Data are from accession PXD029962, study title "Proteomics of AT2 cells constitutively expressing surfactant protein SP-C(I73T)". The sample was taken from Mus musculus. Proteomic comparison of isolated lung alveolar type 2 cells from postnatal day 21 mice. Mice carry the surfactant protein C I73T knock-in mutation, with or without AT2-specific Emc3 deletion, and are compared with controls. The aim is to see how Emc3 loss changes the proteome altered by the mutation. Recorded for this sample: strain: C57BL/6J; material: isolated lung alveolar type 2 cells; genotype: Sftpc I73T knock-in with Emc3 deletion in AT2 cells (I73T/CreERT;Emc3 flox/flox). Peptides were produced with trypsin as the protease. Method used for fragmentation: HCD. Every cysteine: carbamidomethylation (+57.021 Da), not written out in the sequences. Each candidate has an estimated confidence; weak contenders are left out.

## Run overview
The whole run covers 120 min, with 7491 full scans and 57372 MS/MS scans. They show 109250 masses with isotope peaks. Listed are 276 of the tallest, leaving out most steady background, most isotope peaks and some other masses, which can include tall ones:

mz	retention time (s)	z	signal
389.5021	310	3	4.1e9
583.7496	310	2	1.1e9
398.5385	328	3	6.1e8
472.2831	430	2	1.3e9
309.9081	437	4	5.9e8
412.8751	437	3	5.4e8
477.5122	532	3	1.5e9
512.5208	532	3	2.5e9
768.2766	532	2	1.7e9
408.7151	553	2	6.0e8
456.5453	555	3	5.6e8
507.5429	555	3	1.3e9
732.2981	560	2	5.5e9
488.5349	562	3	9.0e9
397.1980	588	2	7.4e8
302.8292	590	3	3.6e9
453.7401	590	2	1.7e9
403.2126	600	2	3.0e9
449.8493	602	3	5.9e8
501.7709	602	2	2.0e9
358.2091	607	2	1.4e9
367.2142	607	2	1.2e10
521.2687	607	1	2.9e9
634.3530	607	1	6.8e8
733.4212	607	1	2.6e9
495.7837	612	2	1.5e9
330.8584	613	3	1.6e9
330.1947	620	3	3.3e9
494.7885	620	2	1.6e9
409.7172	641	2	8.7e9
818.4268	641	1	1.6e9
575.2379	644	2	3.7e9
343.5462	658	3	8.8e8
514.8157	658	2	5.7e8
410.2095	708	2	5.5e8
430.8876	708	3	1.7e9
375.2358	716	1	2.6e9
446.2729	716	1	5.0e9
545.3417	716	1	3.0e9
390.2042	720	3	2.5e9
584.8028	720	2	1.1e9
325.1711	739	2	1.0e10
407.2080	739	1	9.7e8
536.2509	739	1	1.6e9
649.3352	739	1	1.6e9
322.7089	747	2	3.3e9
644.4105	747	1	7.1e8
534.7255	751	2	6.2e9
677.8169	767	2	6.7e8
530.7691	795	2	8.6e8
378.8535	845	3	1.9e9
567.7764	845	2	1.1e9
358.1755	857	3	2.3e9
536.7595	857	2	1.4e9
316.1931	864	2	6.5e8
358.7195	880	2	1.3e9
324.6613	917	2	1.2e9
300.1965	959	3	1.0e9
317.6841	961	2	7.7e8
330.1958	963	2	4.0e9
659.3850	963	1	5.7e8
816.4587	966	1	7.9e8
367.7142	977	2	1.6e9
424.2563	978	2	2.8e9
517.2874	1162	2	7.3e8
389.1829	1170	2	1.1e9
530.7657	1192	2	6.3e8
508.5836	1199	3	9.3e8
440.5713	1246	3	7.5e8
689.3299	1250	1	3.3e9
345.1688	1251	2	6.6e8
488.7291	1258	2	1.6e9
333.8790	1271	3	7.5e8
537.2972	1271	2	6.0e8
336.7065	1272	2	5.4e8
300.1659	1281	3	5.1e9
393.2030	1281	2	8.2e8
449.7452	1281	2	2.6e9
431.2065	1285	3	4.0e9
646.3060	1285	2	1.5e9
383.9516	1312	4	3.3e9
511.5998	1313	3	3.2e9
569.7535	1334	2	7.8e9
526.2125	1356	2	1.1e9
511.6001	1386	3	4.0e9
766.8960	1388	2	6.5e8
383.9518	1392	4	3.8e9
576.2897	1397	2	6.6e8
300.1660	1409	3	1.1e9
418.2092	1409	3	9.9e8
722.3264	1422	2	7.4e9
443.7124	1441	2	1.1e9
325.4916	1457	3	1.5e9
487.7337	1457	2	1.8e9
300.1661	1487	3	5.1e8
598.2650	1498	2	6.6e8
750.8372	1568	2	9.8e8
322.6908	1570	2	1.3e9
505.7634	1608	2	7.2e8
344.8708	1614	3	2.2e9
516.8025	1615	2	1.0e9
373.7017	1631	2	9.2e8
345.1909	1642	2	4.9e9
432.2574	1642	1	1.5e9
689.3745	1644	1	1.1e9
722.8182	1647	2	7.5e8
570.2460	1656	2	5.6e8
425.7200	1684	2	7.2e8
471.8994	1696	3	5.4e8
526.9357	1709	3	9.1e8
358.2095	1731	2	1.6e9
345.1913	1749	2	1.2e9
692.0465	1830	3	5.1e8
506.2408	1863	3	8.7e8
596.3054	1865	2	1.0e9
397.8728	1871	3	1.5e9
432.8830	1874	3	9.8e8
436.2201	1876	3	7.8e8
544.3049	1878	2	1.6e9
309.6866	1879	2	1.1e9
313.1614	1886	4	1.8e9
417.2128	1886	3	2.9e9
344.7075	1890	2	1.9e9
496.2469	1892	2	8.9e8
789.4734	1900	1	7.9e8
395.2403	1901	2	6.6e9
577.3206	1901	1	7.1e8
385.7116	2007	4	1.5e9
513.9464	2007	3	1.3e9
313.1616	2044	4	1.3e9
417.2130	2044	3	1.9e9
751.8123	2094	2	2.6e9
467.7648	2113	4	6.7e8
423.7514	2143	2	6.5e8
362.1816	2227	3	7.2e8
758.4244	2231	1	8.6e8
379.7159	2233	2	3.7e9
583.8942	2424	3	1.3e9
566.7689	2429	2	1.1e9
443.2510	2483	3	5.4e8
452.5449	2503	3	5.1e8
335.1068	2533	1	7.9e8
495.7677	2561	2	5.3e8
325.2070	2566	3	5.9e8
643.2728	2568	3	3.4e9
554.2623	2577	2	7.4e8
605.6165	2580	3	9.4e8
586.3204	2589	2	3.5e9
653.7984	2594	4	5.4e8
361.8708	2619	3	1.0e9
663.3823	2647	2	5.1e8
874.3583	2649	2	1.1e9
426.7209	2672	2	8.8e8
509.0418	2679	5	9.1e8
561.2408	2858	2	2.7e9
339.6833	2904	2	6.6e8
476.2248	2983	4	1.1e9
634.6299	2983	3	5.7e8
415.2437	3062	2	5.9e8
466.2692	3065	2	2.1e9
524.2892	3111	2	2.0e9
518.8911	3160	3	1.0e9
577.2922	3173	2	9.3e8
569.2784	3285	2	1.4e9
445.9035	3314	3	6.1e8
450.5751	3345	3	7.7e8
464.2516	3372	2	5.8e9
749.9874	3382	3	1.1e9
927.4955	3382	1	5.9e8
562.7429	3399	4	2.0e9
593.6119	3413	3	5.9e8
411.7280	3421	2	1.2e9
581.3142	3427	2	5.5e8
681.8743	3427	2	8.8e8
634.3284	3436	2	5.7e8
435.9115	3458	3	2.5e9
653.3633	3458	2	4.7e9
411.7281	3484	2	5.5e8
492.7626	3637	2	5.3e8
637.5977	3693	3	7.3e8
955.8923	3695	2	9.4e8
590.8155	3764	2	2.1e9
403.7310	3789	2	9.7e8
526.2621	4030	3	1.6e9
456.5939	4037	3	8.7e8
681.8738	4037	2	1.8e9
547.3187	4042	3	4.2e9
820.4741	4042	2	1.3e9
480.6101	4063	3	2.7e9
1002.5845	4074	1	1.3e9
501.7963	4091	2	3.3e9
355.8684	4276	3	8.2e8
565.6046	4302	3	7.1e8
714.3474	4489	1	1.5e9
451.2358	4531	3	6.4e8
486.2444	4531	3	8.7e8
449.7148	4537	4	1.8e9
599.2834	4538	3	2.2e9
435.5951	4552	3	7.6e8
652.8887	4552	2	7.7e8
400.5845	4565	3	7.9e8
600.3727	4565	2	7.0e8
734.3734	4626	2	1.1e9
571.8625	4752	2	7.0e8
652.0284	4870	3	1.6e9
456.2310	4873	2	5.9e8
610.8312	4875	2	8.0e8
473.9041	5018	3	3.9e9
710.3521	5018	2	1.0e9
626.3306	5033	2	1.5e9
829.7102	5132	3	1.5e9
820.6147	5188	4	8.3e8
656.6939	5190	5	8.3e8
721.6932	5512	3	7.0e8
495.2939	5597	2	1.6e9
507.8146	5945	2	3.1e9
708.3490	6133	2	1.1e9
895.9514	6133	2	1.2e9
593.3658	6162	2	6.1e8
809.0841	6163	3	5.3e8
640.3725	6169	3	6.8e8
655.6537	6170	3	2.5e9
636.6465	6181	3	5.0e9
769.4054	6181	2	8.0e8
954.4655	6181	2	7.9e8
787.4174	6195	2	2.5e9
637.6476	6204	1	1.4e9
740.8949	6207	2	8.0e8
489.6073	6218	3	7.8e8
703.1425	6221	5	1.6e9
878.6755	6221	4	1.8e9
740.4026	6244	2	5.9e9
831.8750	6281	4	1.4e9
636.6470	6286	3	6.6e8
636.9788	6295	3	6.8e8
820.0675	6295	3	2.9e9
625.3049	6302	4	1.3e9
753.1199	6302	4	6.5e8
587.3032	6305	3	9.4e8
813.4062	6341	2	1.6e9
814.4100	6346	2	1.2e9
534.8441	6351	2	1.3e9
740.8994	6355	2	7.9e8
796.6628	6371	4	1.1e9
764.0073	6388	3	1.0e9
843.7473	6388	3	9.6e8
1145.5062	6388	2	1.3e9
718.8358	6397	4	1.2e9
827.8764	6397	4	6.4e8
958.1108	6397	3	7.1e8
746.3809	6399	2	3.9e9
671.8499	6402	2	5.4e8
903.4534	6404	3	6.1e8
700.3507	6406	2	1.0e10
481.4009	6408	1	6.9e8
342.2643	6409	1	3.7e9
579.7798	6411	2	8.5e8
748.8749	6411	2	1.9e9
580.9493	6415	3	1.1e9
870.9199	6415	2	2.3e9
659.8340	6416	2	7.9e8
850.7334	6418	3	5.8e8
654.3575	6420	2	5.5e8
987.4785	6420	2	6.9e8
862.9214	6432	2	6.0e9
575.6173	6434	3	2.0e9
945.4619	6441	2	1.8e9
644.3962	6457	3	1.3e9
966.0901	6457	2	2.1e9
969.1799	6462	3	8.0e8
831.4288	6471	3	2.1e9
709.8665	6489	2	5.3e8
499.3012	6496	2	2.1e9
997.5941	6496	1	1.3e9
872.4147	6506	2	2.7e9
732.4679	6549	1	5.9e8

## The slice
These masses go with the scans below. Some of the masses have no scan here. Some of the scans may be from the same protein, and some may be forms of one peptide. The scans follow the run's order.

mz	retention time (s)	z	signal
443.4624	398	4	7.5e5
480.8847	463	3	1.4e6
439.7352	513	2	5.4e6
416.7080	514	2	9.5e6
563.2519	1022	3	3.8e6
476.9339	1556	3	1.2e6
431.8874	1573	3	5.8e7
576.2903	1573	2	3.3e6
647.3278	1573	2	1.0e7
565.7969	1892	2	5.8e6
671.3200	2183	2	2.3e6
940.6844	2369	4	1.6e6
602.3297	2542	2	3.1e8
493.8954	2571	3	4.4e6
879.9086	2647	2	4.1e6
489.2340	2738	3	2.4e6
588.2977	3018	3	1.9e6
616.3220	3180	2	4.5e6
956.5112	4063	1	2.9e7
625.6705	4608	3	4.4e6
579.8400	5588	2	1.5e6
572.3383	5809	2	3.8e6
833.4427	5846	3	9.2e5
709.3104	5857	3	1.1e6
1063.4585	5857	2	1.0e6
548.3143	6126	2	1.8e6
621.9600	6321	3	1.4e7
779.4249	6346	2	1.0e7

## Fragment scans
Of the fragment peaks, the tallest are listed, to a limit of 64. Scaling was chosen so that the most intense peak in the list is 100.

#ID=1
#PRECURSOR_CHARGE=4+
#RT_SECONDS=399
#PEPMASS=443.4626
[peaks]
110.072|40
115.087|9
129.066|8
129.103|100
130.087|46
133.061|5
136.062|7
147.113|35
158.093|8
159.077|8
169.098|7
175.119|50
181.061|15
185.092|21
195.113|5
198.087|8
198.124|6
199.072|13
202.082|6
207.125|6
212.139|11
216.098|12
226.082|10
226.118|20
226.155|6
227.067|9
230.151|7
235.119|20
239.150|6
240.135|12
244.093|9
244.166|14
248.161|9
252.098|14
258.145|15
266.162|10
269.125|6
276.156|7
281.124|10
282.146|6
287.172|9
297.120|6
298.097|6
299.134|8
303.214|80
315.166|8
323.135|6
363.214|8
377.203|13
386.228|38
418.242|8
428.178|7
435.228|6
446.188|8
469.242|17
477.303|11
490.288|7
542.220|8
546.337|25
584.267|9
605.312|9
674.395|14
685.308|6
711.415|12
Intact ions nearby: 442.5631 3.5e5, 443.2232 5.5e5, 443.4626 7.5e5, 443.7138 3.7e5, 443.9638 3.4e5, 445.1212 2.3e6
Peptide: QSTENADQDAPHKTTK
Match probability: 0.90
Close rivals: none close
Identified fragments:
147.113 → y1
248.161 → y2
477.303 → y4
711.415 → y6
216.098 → b2
446.188 → b4
129.103 → y1-18
130.087 → y1-17
230.151 → y2-18
198.087 → b2-18
199.072 → b2-17
299.134 → b3-18
428.178 → b4-18
542.220 → b5-18
363.214 → internal PHK
110.072 → H immonium

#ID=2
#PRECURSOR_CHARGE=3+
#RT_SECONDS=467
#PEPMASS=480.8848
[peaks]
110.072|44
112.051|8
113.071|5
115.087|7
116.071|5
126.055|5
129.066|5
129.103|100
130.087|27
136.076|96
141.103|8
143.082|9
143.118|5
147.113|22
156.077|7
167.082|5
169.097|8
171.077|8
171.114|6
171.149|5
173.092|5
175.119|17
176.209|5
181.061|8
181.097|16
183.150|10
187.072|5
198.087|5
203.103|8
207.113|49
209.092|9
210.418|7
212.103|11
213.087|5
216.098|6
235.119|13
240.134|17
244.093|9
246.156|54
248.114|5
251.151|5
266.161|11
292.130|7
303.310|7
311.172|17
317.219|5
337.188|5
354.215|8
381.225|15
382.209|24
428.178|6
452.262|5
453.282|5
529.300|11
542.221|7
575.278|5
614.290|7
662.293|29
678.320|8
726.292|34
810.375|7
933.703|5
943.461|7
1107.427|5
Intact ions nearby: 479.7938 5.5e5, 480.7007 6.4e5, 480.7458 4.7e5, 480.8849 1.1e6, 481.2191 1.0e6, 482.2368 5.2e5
Relative to scan 1, this peptide measures about 330.19 Da lighter. Recurring here: that scan's b2 and y1. Moved by the same mass: that scan's y6 to 381.225 (y3 here).
Peptide: QSTENADQDAPHK
Match probability: 0.90
Close rivals: none close
Identified fragments:
147.113 → y1
381.225 → y3
452.262 → y4
810.375 → y7
216.098 → b2
129.103 → y1-18
130.087 → y1-17
266.161 → y2-18
678.320 → y6-17
198.087 → b2-18
428.178 → b4-18
542.221 → b5-18
110.072 → H immonium

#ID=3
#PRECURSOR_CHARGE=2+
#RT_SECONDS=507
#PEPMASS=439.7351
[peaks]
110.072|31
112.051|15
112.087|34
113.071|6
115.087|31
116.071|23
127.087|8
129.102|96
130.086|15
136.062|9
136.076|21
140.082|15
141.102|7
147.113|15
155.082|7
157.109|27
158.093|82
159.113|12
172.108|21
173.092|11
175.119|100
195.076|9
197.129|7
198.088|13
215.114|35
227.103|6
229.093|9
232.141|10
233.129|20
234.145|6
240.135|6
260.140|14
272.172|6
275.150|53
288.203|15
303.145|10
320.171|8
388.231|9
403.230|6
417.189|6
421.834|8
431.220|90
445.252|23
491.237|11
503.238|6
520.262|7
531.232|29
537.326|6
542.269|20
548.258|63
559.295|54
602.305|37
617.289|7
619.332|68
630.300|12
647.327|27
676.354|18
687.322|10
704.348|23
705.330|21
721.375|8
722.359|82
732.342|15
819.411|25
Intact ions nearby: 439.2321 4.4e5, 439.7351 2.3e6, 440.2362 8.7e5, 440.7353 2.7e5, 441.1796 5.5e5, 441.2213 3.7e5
Peptide: RYNGGVGR
Match probability: 0.99
Close rivals: none close
Identified fragments:
175.119 → y1
232.141 → y2
388.231 → y4
445.252 → y5
559.295 → y6
722.359 → y7
320.171 → b2
491.237 → b4
548.258 → b5
647.327 → b6
704.348 → b7
157.109 → y1-18
158.093 → y1-17
215.114 → y2-17
542.269 → y6-17
705.330 → y7-17
303.145 → b2-17
417.189 → b3-17
531.232 → b5-17
630.300 → b6-17
687.322 → b7-17
520.262 → a5
619.332 → a6
676.354 → a7
431.220 → prec-17^2
229.093 → internal NGG
112.087 → R-17 immonium
136.076 → Y immonium

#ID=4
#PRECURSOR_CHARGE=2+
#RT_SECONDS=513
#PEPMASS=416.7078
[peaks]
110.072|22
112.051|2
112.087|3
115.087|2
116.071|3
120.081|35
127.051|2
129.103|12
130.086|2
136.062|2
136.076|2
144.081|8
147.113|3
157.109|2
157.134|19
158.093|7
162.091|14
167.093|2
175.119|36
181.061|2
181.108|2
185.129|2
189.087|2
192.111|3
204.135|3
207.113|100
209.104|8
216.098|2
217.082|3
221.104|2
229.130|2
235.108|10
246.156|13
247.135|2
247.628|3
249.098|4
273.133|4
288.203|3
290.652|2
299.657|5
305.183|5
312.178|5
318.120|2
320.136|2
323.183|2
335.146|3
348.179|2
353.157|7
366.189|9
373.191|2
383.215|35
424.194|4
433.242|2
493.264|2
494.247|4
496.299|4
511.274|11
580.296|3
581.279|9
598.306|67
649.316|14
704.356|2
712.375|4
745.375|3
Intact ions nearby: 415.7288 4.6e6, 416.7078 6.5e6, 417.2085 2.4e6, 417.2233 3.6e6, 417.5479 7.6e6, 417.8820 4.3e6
Peptide: SFSQHAR
Match probability: 0.99
Close rivals: none close
Identified fragments:
175.119 → y1
246.156 → y2
383.215 → y3
511.274 → y4
598.306 → y5
299.657 → y5^2
745.375 → y6
373.191 → y6^2
235.108 → b2
157.109 → y1-18
158.093 → y1-17
229.130 → y2-17
366.189 → y3-17
493.264 → y4-18
494.247 → y4-17
247.628 → y4-17^2
580.296 → y5-18
581.279 → y5-17
290.652 → y5-18^2
207.113 → a2
181.108 → internal HA-28
209.104 → internal HA
216.098 → internal SQ
335.146 → internal SQH-18
353.157 → internal SQH
424.194 → internal SQHA
110.072 → H immonium
112.087 → R-17 immonium
120.081 → F immonium

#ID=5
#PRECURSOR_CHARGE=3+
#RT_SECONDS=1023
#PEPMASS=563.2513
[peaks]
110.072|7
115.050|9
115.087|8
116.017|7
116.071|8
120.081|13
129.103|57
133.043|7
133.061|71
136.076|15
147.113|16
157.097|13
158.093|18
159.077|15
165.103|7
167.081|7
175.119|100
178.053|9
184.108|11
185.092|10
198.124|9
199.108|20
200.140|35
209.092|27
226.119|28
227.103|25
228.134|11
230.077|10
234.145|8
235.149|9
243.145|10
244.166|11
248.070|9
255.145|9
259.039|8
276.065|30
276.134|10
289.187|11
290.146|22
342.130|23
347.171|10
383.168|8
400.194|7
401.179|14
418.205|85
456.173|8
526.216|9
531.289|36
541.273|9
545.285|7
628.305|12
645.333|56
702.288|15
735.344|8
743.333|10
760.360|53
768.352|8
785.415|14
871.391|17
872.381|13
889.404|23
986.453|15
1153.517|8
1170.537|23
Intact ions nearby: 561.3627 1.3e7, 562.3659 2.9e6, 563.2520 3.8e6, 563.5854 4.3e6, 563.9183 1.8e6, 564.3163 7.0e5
Peptide: DCNKPSPEDNIQDR
Match probability: 0.99
Close rivals: none close
Identified fragments:
175.119 → y1
290.146 → y2
418.205 → y3
531.289 → y4
645.333 → y5
760.360 → y6
889.404 → y7
986.453 → y8
1170.537 → y10
276.065 → b2
702.288 → b6
158.093 → y1-17
400.194 → y3-18
401.179 → y3-17
628.305 → y5-17
743.333 → y6-17
871.391 → y7-18
872.381 → y7-17
1153.517 → y10-17
248.070 → a2
157.097 → internal PS-28
167.081 → internal PS-18
185.092 → internal PS
199.108 → internal PE-28
200.140 → internal NI-28
209.092 → internal PE-18
227.103 → internal PE
228.134 → internal NI
230.077 → internal DN
243.145 → internal NK
342.130 → internal PED
456.173 → internal PEDN
526.216 → internal PSPED
133.043 → C(cam) immonium

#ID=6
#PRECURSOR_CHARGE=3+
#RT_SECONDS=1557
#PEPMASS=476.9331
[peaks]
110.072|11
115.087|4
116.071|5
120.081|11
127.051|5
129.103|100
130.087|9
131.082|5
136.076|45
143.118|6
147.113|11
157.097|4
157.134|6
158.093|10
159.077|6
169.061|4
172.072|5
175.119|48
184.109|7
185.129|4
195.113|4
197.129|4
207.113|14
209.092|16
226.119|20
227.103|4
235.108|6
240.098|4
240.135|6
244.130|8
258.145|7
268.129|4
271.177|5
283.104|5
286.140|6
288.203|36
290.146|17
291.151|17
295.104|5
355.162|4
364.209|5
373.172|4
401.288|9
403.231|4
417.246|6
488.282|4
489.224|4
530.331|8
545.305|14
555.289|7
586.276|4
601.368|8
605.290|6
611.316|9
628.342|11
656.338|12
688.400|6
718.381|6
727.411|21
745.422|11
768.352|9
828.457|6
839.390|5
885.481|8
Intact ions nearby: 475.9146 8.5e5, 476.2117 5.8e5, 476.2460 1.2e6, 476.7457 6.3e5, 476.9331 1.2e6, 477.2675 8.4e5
Peptide: VAKEQQGSAELLR
Match probability: 0.99
Close rivals: none close
Identified fragments:
175.119 → y1
288.203 → y2
401.288 → y3
530.331 → y4
601.368 → y5
688.400 → y6
745.422 → y7
158.093 → y1-17
271.177 → y2-17
727.411 → y7-18
364.209 → y7-18^2
143.118 → a2

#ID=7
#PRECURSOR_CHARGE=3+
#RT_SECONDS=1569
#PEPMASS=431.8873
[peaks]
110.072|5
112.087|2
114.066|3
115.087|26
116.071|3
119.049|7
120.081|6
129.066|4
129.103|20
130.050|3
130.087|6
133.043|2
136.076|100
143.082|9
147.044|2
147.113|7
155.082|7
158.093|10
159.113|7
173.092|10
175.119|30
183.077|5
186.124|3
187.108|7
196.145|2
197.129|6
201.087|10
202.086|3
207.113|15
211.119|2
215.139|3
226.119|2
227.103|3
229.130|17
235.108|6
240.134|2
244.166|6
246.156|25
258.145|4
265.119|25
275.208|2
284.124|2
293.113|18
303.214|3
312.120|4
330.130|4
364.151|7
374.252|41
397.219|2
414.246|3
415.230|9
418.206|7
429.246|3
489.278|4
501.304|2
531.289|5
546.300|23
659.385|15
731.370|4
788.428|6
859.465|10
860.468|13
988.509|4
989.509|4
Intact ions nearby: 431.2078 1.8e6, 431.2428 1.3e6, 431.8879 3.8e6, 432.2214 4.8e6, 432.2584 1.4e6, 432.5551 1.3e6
Peptide: AAYEAELGDARK
Match probability: 0.99
Close rivals: none close
Identified fragments:
147.113 → y1
303.214 → y2
374.252 → y3
489.278 → y4
546.300 → y5
659.385 → y6
788.428 → y7
859.465 → y8
988.509 → y9
143.082 → b2
129.103 → y1-18
130.087 → y1-17
115.087 → a2
173.092 → internal EA-28
183.077 → internal EA-18
201.087 → internal EA
207.113 → internal AY-28
235.108 → internal AY
265.119 → internal YE-28
293.113 → internal YE
312.120 → internal EAE-18
330.130 → internal EAE
364.151 → internal AYE
112.087 → R-17 immonium
136.076 → Y immonium
989.509 → y9 isotope

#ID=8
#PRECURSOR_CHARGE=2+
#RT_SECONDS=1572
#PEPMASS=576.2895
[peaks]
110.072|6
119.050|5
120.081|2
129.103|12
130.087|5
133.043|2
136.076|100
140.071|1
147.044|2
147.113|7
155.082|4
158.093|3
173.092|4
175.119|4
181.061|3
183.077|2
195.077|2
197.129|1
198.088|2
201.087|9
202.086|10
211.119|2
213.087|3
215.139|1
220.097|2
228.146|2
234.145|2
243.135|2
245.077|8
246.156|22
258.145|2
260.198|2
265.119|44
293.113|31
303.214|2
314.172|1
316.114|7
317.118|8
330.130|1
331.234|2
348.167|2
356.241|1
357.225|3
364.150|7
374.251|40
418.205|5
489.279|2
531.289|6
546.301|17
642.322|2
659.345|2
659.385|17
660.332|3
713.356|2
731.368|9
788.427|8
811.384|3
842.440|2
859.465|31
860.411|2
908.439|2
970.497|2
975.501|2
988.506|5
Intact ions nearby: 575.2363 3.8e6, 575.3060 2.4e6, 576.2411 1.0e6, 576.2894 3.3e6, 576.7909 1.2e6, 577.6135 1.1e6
Compared with scan 7, this peptide measures about 142.08 Da lighter. The two peak together, so the shorter may have broken off the longer in the ion source. Recurring here: scan 7's y2, y3, y4, y5, y6, y7, y8 and y9.
Peptide: YEAELGDARK
Match probability: 0.99
Close rivals: none close
Identified fragments:
147.113 → y1
303.214 → y2
374.251 → y3
489.279 → y4
546.301 → y5
659.385 → y6
788.427 → y7
859.465 → y8
988.506 → y9
293.113 → b2
364.150 → b3
129.103 → y1-18
130.087 → y1-17
356.241 → y3-18
357.225 → y3-17
842.440 → y8-17
970.497 → y9-18
265.119 → a2
173.092 → internal EA-28
183.077 → internal EA-18
201.087 → internal EA
215.139 → internal EL-28
228.146 → internal AR
243.135 → internal EL
314.172 → internal AEL
330.130 → internal EAE
136.076 → Y immonium

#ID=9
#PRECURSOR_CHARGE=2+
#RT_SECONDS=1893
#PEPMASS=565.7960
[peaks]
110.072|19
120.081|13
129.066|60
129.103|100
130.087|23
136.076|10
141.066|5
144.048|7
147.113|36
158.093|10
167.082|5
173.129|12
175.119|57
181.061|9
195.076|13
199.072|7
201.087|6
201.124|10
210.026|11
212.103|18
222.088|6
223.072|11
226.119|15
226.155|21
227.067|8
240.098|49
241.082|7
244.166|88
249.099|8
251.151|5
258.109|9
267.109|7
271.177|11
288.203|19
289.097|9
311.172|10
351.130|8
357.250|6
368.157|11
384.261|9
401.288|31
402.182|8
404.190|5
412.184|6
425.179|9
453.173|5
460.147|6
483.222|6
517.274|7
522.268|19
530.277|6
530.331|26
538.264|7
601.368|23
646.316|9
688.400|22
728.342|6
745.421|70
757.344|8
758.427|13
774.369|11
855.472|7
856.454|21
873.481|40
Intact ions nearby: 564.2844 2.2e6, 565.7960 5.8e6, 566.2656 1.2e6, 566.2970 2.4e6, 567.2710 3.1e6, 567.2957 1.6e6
Compared with scan 6, this peptide measures about 298.20 Da lighter. Recurring here: scan 6's y1, y2, y3, y4, y5, y6 and y7.
Peptide: EQQGSAELLR
Match probability: 0.99
Close rivals: none close
Identified fragments:
175.119 → y1
288.203 → y2
401.288 → y3
530.331 → y4
601.368 → y5
688.400 → y6
745.421 → y7
873.481 → y8
258.109 → b2
158.093 → y1-17
271.177 → y2-17
384.261 → y3-17
855.472 → y8-18
856.454 → y8-17
240.098 → b2-18
241.082 → b2-17
368.157 → b3-18
425.179 → b4-18

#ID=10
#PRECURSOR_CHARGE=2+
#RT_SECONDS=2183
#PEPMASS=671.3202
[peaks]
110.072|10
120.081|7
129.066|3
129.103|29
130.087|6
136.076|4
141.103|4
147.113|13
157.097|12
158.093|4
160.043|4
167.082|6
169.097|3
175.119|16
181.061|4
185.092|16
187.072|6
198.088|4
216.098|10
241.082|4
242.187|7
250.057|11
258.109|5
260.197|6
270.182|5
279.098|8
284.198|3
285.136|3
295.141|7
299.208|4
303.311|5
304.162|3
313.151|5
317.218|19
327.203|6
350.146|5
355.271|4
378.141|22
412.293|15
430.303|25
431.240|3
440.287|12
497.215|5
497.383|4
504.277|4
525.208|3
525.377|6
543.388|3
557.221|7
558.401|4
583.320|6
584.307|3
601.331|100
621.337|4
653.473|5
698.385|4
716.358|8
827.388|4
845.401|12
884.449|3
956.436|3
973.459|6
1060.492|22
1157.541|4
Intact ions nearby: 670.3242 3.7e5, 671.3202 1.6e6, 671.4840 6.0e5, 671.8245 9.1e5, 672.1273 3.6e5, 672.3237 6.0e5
Peptide: [+42.0106]-AAPSQEDPSLER
Match probability: 0.99
Close rivals: none close
Identified fragments:
175.119 → y1
304.162 → y2
504.277 → y4
601.331 → y5
716.358 → y6
845.401 → y7
973.459 → y8
1060.492 → y9
1157.541 → y10
185.092 → b2
158.093 → y1-17
583.320 → y5-18
584.307 → y5-17
827.388 → y7-18
956.436 → y8-17
167.082 → b2-18
157.097 → a2
141.103 → internal AP-28
169.097 → internal AP
198.088 → internal SQ-18
216.098 → internal SQ
258.109 → internal QE
295.141 → internal PSQ-18
313.151 → internal PSQ
557.221 → internal PSQED

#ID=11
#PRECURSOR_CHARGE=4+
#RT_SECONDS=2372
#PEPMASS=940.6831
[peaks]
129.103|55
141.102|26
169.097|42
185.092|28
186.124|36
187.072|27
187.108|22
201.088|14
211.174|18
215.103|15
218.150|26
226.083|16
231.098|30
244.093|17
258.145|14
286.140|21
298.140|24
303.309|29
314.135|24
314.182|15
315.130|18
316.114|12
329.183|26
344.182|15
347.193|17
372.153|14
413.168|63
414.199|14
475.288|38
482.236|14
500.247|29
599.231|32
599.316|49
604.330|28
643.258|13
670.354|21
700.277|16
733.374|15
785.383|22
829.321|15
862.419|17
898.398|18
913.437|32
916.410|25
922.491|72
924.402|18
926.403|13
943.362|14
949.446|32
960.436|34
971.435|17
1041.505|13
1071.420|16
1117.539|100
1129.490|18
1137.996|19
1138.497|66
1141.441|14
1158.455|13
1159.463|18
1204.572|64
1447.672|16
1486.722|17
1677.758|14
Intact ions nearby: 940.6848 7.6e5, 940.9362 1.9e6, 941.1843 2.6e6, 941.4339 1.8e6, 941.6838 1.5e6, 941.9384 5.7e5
Peptide: GKQADVADQQTTELPAEN[+0.9840]GETENQSPASEEEKEAK
Match probability: 0.45
Close rivals: GKQADVADQQTTELPAENGETEN[+0.9840]QSPASEEEKEAK (0.40); GKQADVADQQTTELPAENGETENQ[+0.9840]SPASEEEKEAK (0.10)
The site of the modification is ambiguous.
Identified fragments, taking the likeliest candidate:
218.150 → y2
347.193 → y3
475.288 → y4
604.330 → y5
733.374 → y6
862.419 → y7
949.446 → y8
1117.539 → y10
1204.572 → y11
1137.996 → y21^2
186.124 → b2
314.182 → b3
500.247 → b5
599.316 → b6
670.354 → b7
785.383 → b8
913.437 → b9
1041.505 → b10
129.103 → y1-18
329.183 → y3-18
1129.490 → y21-17^2
169.097 → b2-17
482.236 → b5-18
185.092 → internal SP
187.072 → internal AD
187.108 → internal DV-28
201.088 → internal AE
215.103 → internal DV
231.098 → internal TE
244.093 → internal DQ
258.145 → internal EK
286.140 → internal ADV
298.140 → internal PAE
315.130 → internal QAD
316.114 → internal AEN[+0.9840]
344.182 → internal TEL
372.153 → internal DQQ
413.168 → internal PAEN[+0.9840]
414.199 → internal QADV
599.231 → internal PAEN[+0.9840]GE
643.258 → internal PASEEE

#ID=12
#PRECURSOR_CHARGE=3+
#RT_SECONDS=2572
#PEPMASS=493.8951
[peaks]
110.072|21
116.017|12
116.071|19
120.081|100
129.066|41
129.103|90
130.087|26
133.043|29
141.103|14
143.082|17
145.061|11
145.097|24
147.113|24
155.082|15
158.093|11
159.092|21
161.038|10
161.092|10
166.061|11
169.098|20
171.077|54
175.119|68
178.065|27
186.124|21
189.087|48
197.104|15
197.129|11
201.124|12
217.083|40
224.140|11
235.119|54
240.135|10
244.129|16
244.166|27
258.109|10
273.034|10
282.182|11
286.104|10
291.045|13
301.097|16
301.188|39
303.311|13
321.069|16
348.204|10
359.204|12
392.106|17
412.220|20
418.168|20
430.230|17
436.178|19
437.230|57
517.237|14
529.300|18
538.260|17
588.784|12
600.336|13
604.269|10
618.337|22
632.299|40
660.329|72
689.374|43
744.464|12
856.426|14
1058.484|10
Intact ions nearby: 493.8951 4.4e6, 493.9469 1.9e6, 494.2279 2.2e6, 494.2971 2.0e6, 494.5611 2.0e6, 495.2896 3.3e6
Peptide: TDSTSDGRPAWMR
Match probability: 0.99
Close rivals: none close
Identified fragments:
175.119 → y1
660.329 → y5
437.230 → y7^2
538.260 → y9^2
588.784 → y10^2
632.299 → y11^2
217.083 → b2
158.093 → y1-17
856.426 → y7-17
1058.484 → y9-17
286.104 → b3-18
189.087 → a2
159.092 → W immonium

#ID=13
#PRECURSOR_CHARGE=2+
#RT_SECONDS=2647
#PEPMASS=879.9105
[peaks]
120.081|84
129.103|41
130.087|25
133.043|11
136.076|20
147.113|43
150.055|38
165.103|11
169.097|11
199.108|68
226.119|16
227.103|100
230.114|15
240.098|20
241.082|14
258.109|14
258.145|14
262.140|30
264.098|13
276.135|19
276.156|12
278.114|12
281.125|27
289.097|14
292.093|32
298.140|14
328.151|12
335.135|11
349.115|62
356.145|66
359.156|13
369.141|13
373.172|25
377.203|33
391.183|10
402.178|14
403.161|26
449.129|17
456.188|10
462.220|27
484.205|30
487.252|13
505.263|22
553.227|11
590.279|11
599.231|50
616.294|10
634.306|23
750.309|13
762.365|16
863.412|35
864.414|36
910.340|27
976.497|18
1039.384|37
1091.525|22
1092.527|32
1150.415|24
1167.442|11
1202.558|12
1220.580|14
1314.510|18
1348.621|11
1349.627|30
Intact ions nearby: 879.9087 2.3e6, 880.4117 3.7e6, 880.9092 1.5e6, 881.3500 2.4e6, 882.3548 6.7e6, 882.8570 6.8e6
Peptide: [+42.0106]-AAPEEQDLTQEQTEK
Match probability: 0.99
Close rivals: none close
Identified fragments:
147.113 → y1
276.156 → y2
377.203 → y3
505.263 → y4
634.306 → y5
762.365 → y6
863.412 → y7
976.497 → y8
1091.525 → y9
1348.621 → y11
129.103 → y1-18
130.087 → y1-17
258.145 → y2-18
487.252 → y4-18
616.294 → y5-18
1202.558 → y10-17
864.414 → y7 isotope

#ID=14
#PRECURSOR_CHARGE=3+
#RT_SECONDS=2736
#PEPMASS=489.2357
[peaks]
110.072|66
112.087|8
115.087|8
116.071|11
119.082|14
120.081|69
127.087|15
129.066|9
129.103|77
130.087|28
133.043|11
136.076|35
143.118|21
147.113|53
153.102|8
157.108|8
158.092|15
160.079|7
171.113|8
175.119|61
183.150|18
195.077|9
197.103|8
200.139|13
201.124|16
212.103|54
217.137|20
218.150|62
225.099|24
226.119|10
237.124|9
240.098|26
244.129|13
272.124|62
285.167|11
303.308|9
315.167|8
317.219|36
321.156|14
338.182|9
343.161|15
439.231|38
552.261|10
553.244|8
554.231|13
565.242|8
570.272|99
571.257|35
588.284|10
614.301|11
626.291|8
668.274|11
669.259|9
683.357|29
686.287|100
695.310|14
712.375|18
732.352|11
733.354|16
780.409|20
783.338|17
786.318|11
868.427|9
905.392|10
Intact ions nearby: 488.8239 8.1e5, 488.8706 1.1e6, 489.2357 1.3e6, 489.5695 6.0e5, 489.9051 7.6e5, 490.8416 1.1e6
Peptide: RQNGDDPLMTYR
Match probability: 0.99
Close rivals: none close
Identified fragments:
175.119 → y1
338.182 → y2
439.231 → y3
570.272 → y4
683.357 → y5
780.409 → y6
285.167 → b2
571.257 → b5
686.287 → b6
783.338 → b7
157.108 → y1-18
158.092 → y1-17
321.156 → y2-17
552.261 → y4-18
553.244 → b5-18
554.231 → b5-17
668.274 → b6-18
669.259 → b6-17
112.087 → R-17 immonium
136.076 → Y immonium

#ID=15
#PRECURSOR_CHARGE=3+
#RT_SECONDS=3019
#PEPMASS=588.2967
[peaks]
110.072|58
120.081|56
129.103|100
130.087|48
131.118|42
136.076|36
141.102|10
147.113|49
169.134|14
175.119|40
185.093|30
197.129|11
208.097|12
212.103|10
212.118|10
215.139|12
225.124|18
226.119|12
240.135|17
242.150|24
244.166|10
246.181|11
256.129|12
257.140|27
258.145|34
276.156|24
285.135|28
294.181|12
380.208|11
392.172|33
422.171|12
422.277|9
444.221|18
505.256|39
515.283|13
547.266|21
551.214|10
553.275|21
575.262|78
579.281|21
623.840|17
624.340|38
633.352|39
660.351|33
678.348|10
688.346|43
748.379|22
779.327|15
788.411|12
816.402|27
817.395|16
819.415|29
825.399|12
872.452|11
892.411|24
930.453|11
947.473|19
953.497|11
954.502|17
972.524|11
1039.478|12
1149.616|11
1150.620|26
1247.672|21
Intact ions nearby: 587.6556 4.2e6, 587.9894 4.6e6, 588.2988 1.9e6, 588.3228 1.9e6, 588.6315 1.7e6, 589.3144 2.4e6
Peptide: RAESMLQQADKLGCR
Match probability: 0.99
Close rivals: none close
Identified fragments:
175.119 → y1
392.172 → y3
505.256 → y4
633.352 → y5
748.379 → y6
819.415 → y7
947.473 → y8
444.221 → b4
575.262 → b5
688.346 → b6
816.402 → b7
930.453 → y8-17
547.266 → a5
660.351 → a6
788.411 → a7
Apparently also in the isolation window: IQTTAPPVKESSFVEK (3+, m/z 587.66): y1 147.113, b2 242.150, y2 276.156, b5 515.283, y7 825.399, y8 953.497, y10 1149.616

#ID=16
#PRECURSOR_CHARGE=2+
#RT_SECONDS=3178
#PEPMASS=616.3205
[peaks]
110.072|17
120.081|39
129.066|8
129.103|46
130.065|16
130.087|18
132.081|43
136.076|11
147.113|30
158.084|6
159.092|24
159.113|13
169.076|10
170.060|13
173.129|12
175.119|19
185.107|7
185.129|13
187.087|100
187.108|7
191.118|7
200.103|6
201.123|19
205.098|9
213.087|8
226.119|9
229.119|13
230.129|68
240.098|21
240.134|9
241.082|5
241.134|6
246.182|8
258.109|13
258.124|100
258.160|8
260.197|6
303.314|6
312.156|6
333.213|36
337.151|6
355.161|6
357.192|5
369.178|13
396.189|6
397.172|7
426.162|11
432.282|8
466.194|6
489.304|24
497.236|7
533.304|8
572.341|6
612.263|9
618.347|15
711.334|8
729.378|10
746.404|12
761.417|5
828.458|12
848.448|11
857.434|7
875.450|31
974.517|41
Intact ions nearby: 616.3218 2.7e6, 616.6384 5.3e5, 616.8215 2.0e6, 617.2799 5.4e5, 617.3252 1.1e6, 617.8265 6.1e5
Peptide: AWVEQEGVSVK
Match probability: 0.99
Close rivals: none close
Identified fragments:
147.113 → y1
246.182 → y2
333.213 → y3
432.282 → y4
489.304 → y5
618.347 → y6
746.404 → y7
875.450 → y8
974.517 → y9
258.124 → b2
357.192 → b3
129.103 → y1-18
130.087 → y1-17
729.378 → y7-17
857.434 → y8-18
230.129 → a2
159.113 → internal VS-28
187.108 → internal VS
201.123 → internal VE-28
229.119 → internal VE
240.098 → internal EQ-18
258.109 → internal EQ
159.092 → W immonium

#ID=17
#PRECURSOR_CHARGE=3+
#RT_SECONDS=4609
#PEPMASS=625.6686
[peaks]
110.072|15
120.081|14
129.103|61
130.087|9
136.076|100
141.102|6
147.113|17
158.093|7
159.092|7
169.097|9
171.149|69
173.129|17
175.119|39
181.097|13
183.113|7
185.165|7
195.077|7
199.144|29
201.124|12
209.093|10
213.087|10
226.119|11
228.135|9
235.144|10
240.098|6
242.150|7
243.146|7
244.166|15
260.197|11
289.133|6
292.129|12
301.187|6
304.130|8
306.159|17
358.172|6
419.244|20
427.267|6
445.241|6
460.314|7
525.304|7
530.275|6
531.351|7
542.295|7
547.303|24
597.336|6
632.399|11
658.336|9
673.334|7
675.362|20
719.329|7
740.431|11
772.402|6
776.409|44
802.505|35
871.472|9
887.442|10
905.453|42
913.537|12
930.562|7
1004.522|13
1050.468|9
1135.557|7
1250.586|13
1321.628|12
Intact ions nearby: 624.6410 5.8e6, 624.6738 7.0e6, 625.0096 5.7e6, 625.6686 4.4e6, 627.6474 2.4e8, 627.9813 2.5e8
Peptide: VVLNKADMVETQQLMR
Match probability: 0.99
Close rivals: none close
Identified fragments:
175.119 → y1
306.159 → y2
419.244 → y3
547.303 → y4
675.362 → y5
776.409 → y6
905.453 → y7
1004.522 → y8
1135.557 → y9
1250.586 → y10
1321.628 → y11
199.144 → b2
740.431 → b7
871.472 → b8
158.093 → y1-17
289.133 → y2-17
530.275 → y4-17
658.336 → y5-17
887.442 → y7-18
171.149 → a2
228.135 → internal LN
242.150 → internal QL
243.146 → internal NK
358.172 → internal TQQ
427.267 → internal LNKA

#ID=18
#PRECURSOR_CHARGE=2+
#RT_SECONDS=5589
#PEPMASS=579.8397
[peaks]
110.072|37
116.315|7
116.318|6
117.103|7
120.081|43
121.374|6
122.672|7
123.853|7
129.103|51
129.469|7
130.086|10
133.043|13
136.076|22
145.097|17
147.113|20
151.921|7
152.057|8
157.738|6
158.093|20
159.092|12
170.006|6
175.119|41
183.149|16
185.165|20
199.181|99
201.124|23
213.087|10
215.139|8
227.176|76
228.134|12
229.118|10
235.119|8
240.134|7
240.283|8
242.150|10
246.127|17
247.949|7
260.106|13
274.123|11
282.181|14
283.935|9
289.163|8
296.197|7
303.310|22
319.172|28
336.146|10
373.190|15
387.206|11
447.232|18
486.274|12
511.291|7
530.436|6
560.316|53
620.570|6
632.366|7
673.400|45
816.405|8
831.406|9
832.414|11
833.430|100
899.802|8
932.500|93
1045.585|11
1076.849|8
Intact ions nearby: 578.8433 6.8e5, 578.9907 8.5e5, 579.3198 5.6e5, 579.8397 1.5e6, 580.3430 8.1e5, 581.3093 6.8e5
Peptide: ILVCLLQGSR
Match probability: 0.99
Close rivals: none close
Identified fragments:
175.119 → y1
319.172 → y3
447.232 → y4
560.316 → y5
673.400 → y6
833.430 → y7
932.500 → y8
1045.585 → y9
227.176 → b2
486.274 → b4
158.093 → y1-17
816.405 → y7-17
199.181 → a2
242.150 → internal LQ
246.127 → internal CL-28
260.106 → internal VC
274.123 → internal CL
373.190 → internal LVC
387.206 → internal CLL
133.043 → C(cam) immonium

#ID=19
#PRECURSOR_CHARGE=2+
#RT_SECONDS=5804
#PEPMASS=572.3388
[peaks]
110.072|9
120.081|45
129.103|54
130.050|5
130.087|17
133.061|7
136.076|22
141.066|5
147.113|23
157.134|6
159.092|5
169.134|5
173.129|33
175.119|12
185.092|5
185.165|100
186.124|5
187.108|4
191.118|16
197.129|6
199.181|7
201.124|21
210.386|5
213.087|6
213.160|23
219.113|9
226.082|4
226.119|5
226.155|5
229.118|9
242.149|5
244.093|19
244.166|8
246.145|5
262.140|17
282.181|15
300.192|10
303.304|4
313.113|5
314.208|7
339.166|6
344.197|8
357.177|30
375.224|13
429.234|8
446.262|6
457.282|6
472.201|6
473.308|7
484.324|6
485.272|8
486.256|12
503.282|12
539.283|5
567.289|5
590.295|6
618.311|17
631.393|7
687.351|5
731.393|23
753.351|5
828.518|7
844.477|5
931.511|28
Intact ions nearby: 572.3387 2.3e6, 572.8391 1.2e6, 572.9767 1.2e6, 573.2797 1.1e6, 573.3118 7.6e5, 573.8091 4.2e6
Peptide: LVSIIDQIDK
Match probability: 0.99
Close rivals: none close
Identified fragments:
147.113 → y1
262.140 → y2
375.224 → y3
503.282 → y4
618.311 → y5
731.393 → y6
844.477 → y7
931.511 → y8
213.160 → b2
300.192 → b3
129.103 → y1-18
130.087 → y1-17
485.272 → y4-18
486.256 → y4-17
282.181 → b3-18
185.165 → a2
314.208 → internal SII
357.177 → internal IDQ
429.234 → internal SIID
472.201 → internal DQID

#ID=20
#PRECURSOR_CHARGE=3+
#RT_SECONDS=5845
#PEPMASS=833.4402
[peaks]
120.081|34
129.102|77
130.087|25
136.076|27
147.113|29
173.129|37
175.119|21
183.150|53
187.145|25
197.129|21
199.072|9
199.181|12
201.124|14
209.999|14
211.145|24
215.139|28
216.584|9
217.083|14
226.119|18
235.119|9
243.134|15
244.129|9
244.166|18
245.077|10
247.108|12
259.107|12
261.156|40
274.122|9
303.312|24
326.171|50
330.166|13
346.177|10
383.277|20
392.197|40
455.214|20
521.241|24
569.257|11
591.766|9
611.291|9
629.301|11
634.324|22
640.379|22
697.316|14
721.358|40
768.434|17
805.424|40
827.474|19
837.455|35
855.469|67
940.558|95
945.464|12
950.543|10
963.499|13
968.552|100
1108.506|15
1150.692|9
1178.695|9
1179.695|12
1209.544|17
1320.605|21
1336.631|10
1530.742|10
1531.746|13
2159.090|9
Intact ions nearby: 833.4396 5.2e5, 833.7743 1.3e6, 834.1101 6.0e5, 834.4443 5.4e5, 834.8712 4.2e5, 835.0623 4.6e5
Peptide: LIRQEQSLPIDENQLSLEMNK
Match probability: 0.99
Close rivals: none close
Identified fragments:
147.113 → y1
261.156 → y2
392.197 → y3
521.241 → y4
634.324 → y5
721.358 → y6
1320.605 → y11
1530.742 → y13
383.277 → b3
640.379 → b5
768.434 → b6
855.469 → b7
968.552 → b8
1178.695 → b10
129.102 → y1-18
130.087 → y1-17
244.129 → y2-17
945.464 → y8-17
837.455 → b7-18
950.543 → b8-18
199.181 → a2
827.474 → a7
940.558 → a8
1150.692 → a10
326.171 → internal PID
330.166 → internal SLE
455.214 → internal PIDE
569.257 → internal PIDEN
697.316 → internal PIDENQ
1179.695 → b10 isotope
1531.746 → y13 isotope

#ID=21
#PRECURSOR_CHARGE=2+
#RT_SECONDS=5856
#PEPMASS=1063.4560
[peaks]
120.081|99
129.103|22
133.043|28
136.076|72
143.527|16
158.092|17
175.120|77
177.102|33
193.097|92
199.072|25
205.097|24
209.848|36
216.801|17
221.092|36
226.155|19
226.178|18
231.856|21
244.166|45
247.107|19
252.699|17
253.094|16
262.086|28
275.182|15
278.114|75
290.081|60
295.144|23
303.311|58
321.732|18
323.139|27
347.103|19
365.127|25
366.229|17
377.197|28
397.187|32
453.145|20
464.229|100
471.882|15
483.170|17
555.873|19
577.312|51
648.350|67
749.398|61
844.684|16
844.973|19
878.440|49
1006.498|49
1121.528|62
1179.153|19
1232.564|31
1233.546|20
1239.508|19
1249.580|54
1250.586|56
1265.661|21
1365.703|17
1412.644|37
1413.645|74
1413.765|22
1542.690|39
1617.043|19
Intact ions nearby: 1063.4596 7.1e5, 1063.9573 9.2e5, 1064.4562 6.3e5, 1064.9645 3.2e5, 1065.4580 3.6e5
Peptide: GYGFCEYQDQETALSAMR
Match probability: 0.99
Close rivals: none close
Identified fragments:
175.120 → y1
377.197 → y3
464.229 → y4
577.312 → y5
648.350 → y6
749.398 → y7
878.440 → y8
1006.498 → y9
1121.528 → y10
1249.580 → y11
1412.644 → y12
221.092 → b2
278.114 → b3
158.092 → y1-17
1232.564 → y11-17
193.097 → a2
177.102 → internal GF-28
205.097 → internal GF
262.086 → internal CE-28
290.081 → internal CE
365.127 → internal GFC
453.145 → internal CEY
120.081 → F immonium
133.043 → C(cam) immonium
136.076 → Y immonium
1250.586 → y11 isotope

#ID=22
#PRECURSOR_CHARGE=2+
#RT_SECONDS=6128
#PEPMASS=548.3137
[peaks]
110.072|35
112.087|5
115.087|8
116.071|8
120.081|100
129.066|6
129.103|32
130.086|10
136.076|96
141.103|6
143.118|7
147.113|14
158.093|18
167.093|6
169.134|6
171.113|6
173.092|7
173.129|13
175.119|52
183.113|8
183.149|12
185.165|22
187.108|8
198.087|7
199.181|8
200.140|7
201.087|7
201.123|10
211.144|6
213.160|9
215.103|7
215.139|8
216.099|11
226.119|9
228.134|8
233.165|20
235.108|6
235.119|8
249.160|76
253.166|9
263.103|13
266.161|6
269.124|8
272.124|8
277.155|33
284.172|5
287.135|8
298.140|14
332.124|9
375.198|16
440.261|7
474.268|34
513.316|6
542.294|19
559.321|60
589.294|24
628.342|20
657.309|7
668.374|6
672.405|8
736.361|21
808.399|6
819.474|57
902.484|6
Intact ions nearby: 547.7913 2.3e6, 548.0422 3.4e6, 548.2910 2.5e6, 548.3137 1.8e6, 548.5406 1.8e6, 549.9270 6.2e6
Peptide: YIFIPSSIR
Match probability: 0.95
Close rivals: none close
Identified fragments:
175.119 → y1
559.321 → y5
672.405 → y6
819.474 → y7
277.155 → b2
158.093 → y1-17
542.294 → y5-17
249.160 → a2
173.129 → internal SI-28
183.113 → internal SI-18
183.149 → internal IP-28
201.123 → internal SI
211.144 → internal IP
272.124 → internal PSS
112.087 → R-17 immonium
120.081 → F immonium
136.076 → Y immonium

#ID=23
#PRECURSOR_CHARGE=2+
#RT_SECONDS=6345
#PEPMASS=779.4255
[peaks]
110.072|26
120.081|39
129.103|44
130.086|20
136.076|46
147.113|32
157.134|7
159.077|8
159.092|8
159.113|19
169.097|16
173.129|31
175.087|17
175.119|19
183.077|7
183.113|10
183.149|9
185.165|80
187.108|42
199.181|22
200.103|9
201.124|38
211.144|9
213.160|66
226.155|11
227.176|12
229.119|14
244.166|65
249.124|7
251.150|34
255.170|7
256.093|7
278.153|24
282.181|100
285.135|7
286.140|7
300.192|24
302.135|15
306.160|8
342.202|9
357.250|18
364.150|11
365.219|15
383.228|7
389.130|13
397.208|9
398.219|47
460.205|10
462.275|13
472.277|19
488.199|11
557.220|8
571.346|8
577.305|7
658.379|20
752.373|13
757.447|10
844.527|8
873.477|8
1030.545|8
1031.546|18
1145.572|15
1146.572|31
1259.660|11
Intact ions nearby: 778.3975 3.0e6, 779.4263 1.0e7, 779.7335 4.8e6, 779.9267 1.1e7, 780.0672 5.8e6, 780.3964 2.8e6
Peptide: VSLLDGTDVSVDLPK
Match probability: 0.99
Close rivals: none close
Identified fragments:
147.113 → y1
244.166 → y2
357.250 → y3
472.277 → y4
571.346 → y5
658.379 → y6
757.447 → y7
1030.545 → y10
1145.572 → y11
187.108 → b2
300.192 → b3
129.103 → y1-18
130.086 → y1-17
226.155 → y2-18
169.097 → b2-18
282.181 → b3-18
159.113 → a2
286.140 → internal LDG
302.135 → internal DVS
342.202 → internal LLD
389.130 → internal DGTD

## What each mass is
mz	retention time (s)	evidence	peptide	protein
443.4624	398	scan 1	QSTENADQDAPHKTTK	Tmtc3
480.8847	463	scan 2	QSTENADQDAPHK	Tmtc3
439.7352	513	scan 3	RYNGGVGR	Rpl17
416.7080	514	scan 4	SFSQHAR	Lmna
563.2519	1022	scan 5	DCNKPSPEDNIQDR	Cp
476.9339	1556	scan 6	VAKEQQGSAELLR	Nup205
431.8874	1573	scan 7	AAYEAELGDARK	Lmna
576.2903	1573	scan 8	YEAELGDARK	Lmna
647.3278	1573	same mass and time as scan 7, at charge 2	AAYEAELGDARK	Lmna
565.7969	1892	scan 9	EQQGSAELLR	Nup205
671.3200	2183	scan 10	[+42.0106]-AAPSQEDPSLER	Poc1a
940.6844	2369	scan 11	GKQADVADQQTTELPAEN[+0.9840]GETENQSPASEEEKEAK (site uncertain)	Hmgn1
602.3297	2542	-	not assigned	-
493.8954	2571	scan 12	TDSTSDGRPAWMR	Dync1h1
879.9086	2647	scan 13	[+42.0106]-AAPEEQDLTQEQTEK	Faf2
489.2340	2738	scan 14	RQNGDDPLMTYR	Lmna
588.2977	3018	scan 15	RAESMLQQADKLGCR	Pls3
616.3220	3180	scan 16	AWVEQEGVSVK	Anxa8
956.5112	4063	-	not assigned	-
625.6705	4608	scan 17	VVLNKADMVETQQLMR	Ehd2
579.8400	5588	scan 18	ILVCLLQGSR	Anxa8
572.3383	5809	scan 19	LVSIIDQIDK	Rsph9
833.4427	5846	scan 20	LIRQEQSLPIDENQLSLEMNK	Mme
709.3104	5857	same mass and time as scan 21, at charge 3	GYGFCEYQDQETALSAMR	Cstf2 (or a close relative)
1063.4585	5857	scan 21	GYGFCEYQDQETALSAMR	Cstf2 (or a close relative)
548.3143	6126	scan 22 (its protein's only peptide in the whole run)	YIFIPSSIR	St6galnac2 (rests on one peptide)
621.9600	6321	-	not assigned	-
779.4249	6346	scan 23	VSLLDGTDVSVDLPK	Epb41l5

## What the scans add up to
- Scans 1 and 2: 2 peptides of Protein O-mannosyl-transferase TMTC3 (Tmtc3, Q8BRH0). These scans cover residues 879-894 of its 920 residues.
- Scans 4, 7, 8 and 14: 4 peptides of Prelamin-A/C (Lmna, P48678). These scans cover residues 79-90, 429-435 and 471-482 of its 665 residues.
- Scans 6 and 9: 2 peptides of MKIAA0225 protein (Nup205, Q6ZQG1). These scans cover residues 1622-1634 of its 2067 residues.
- Scans 16 and 18: 2 peptides of Annexin A8 (Anxa8, O35640). These scans cover residues 6-16 and 158-167 of its 327 residues.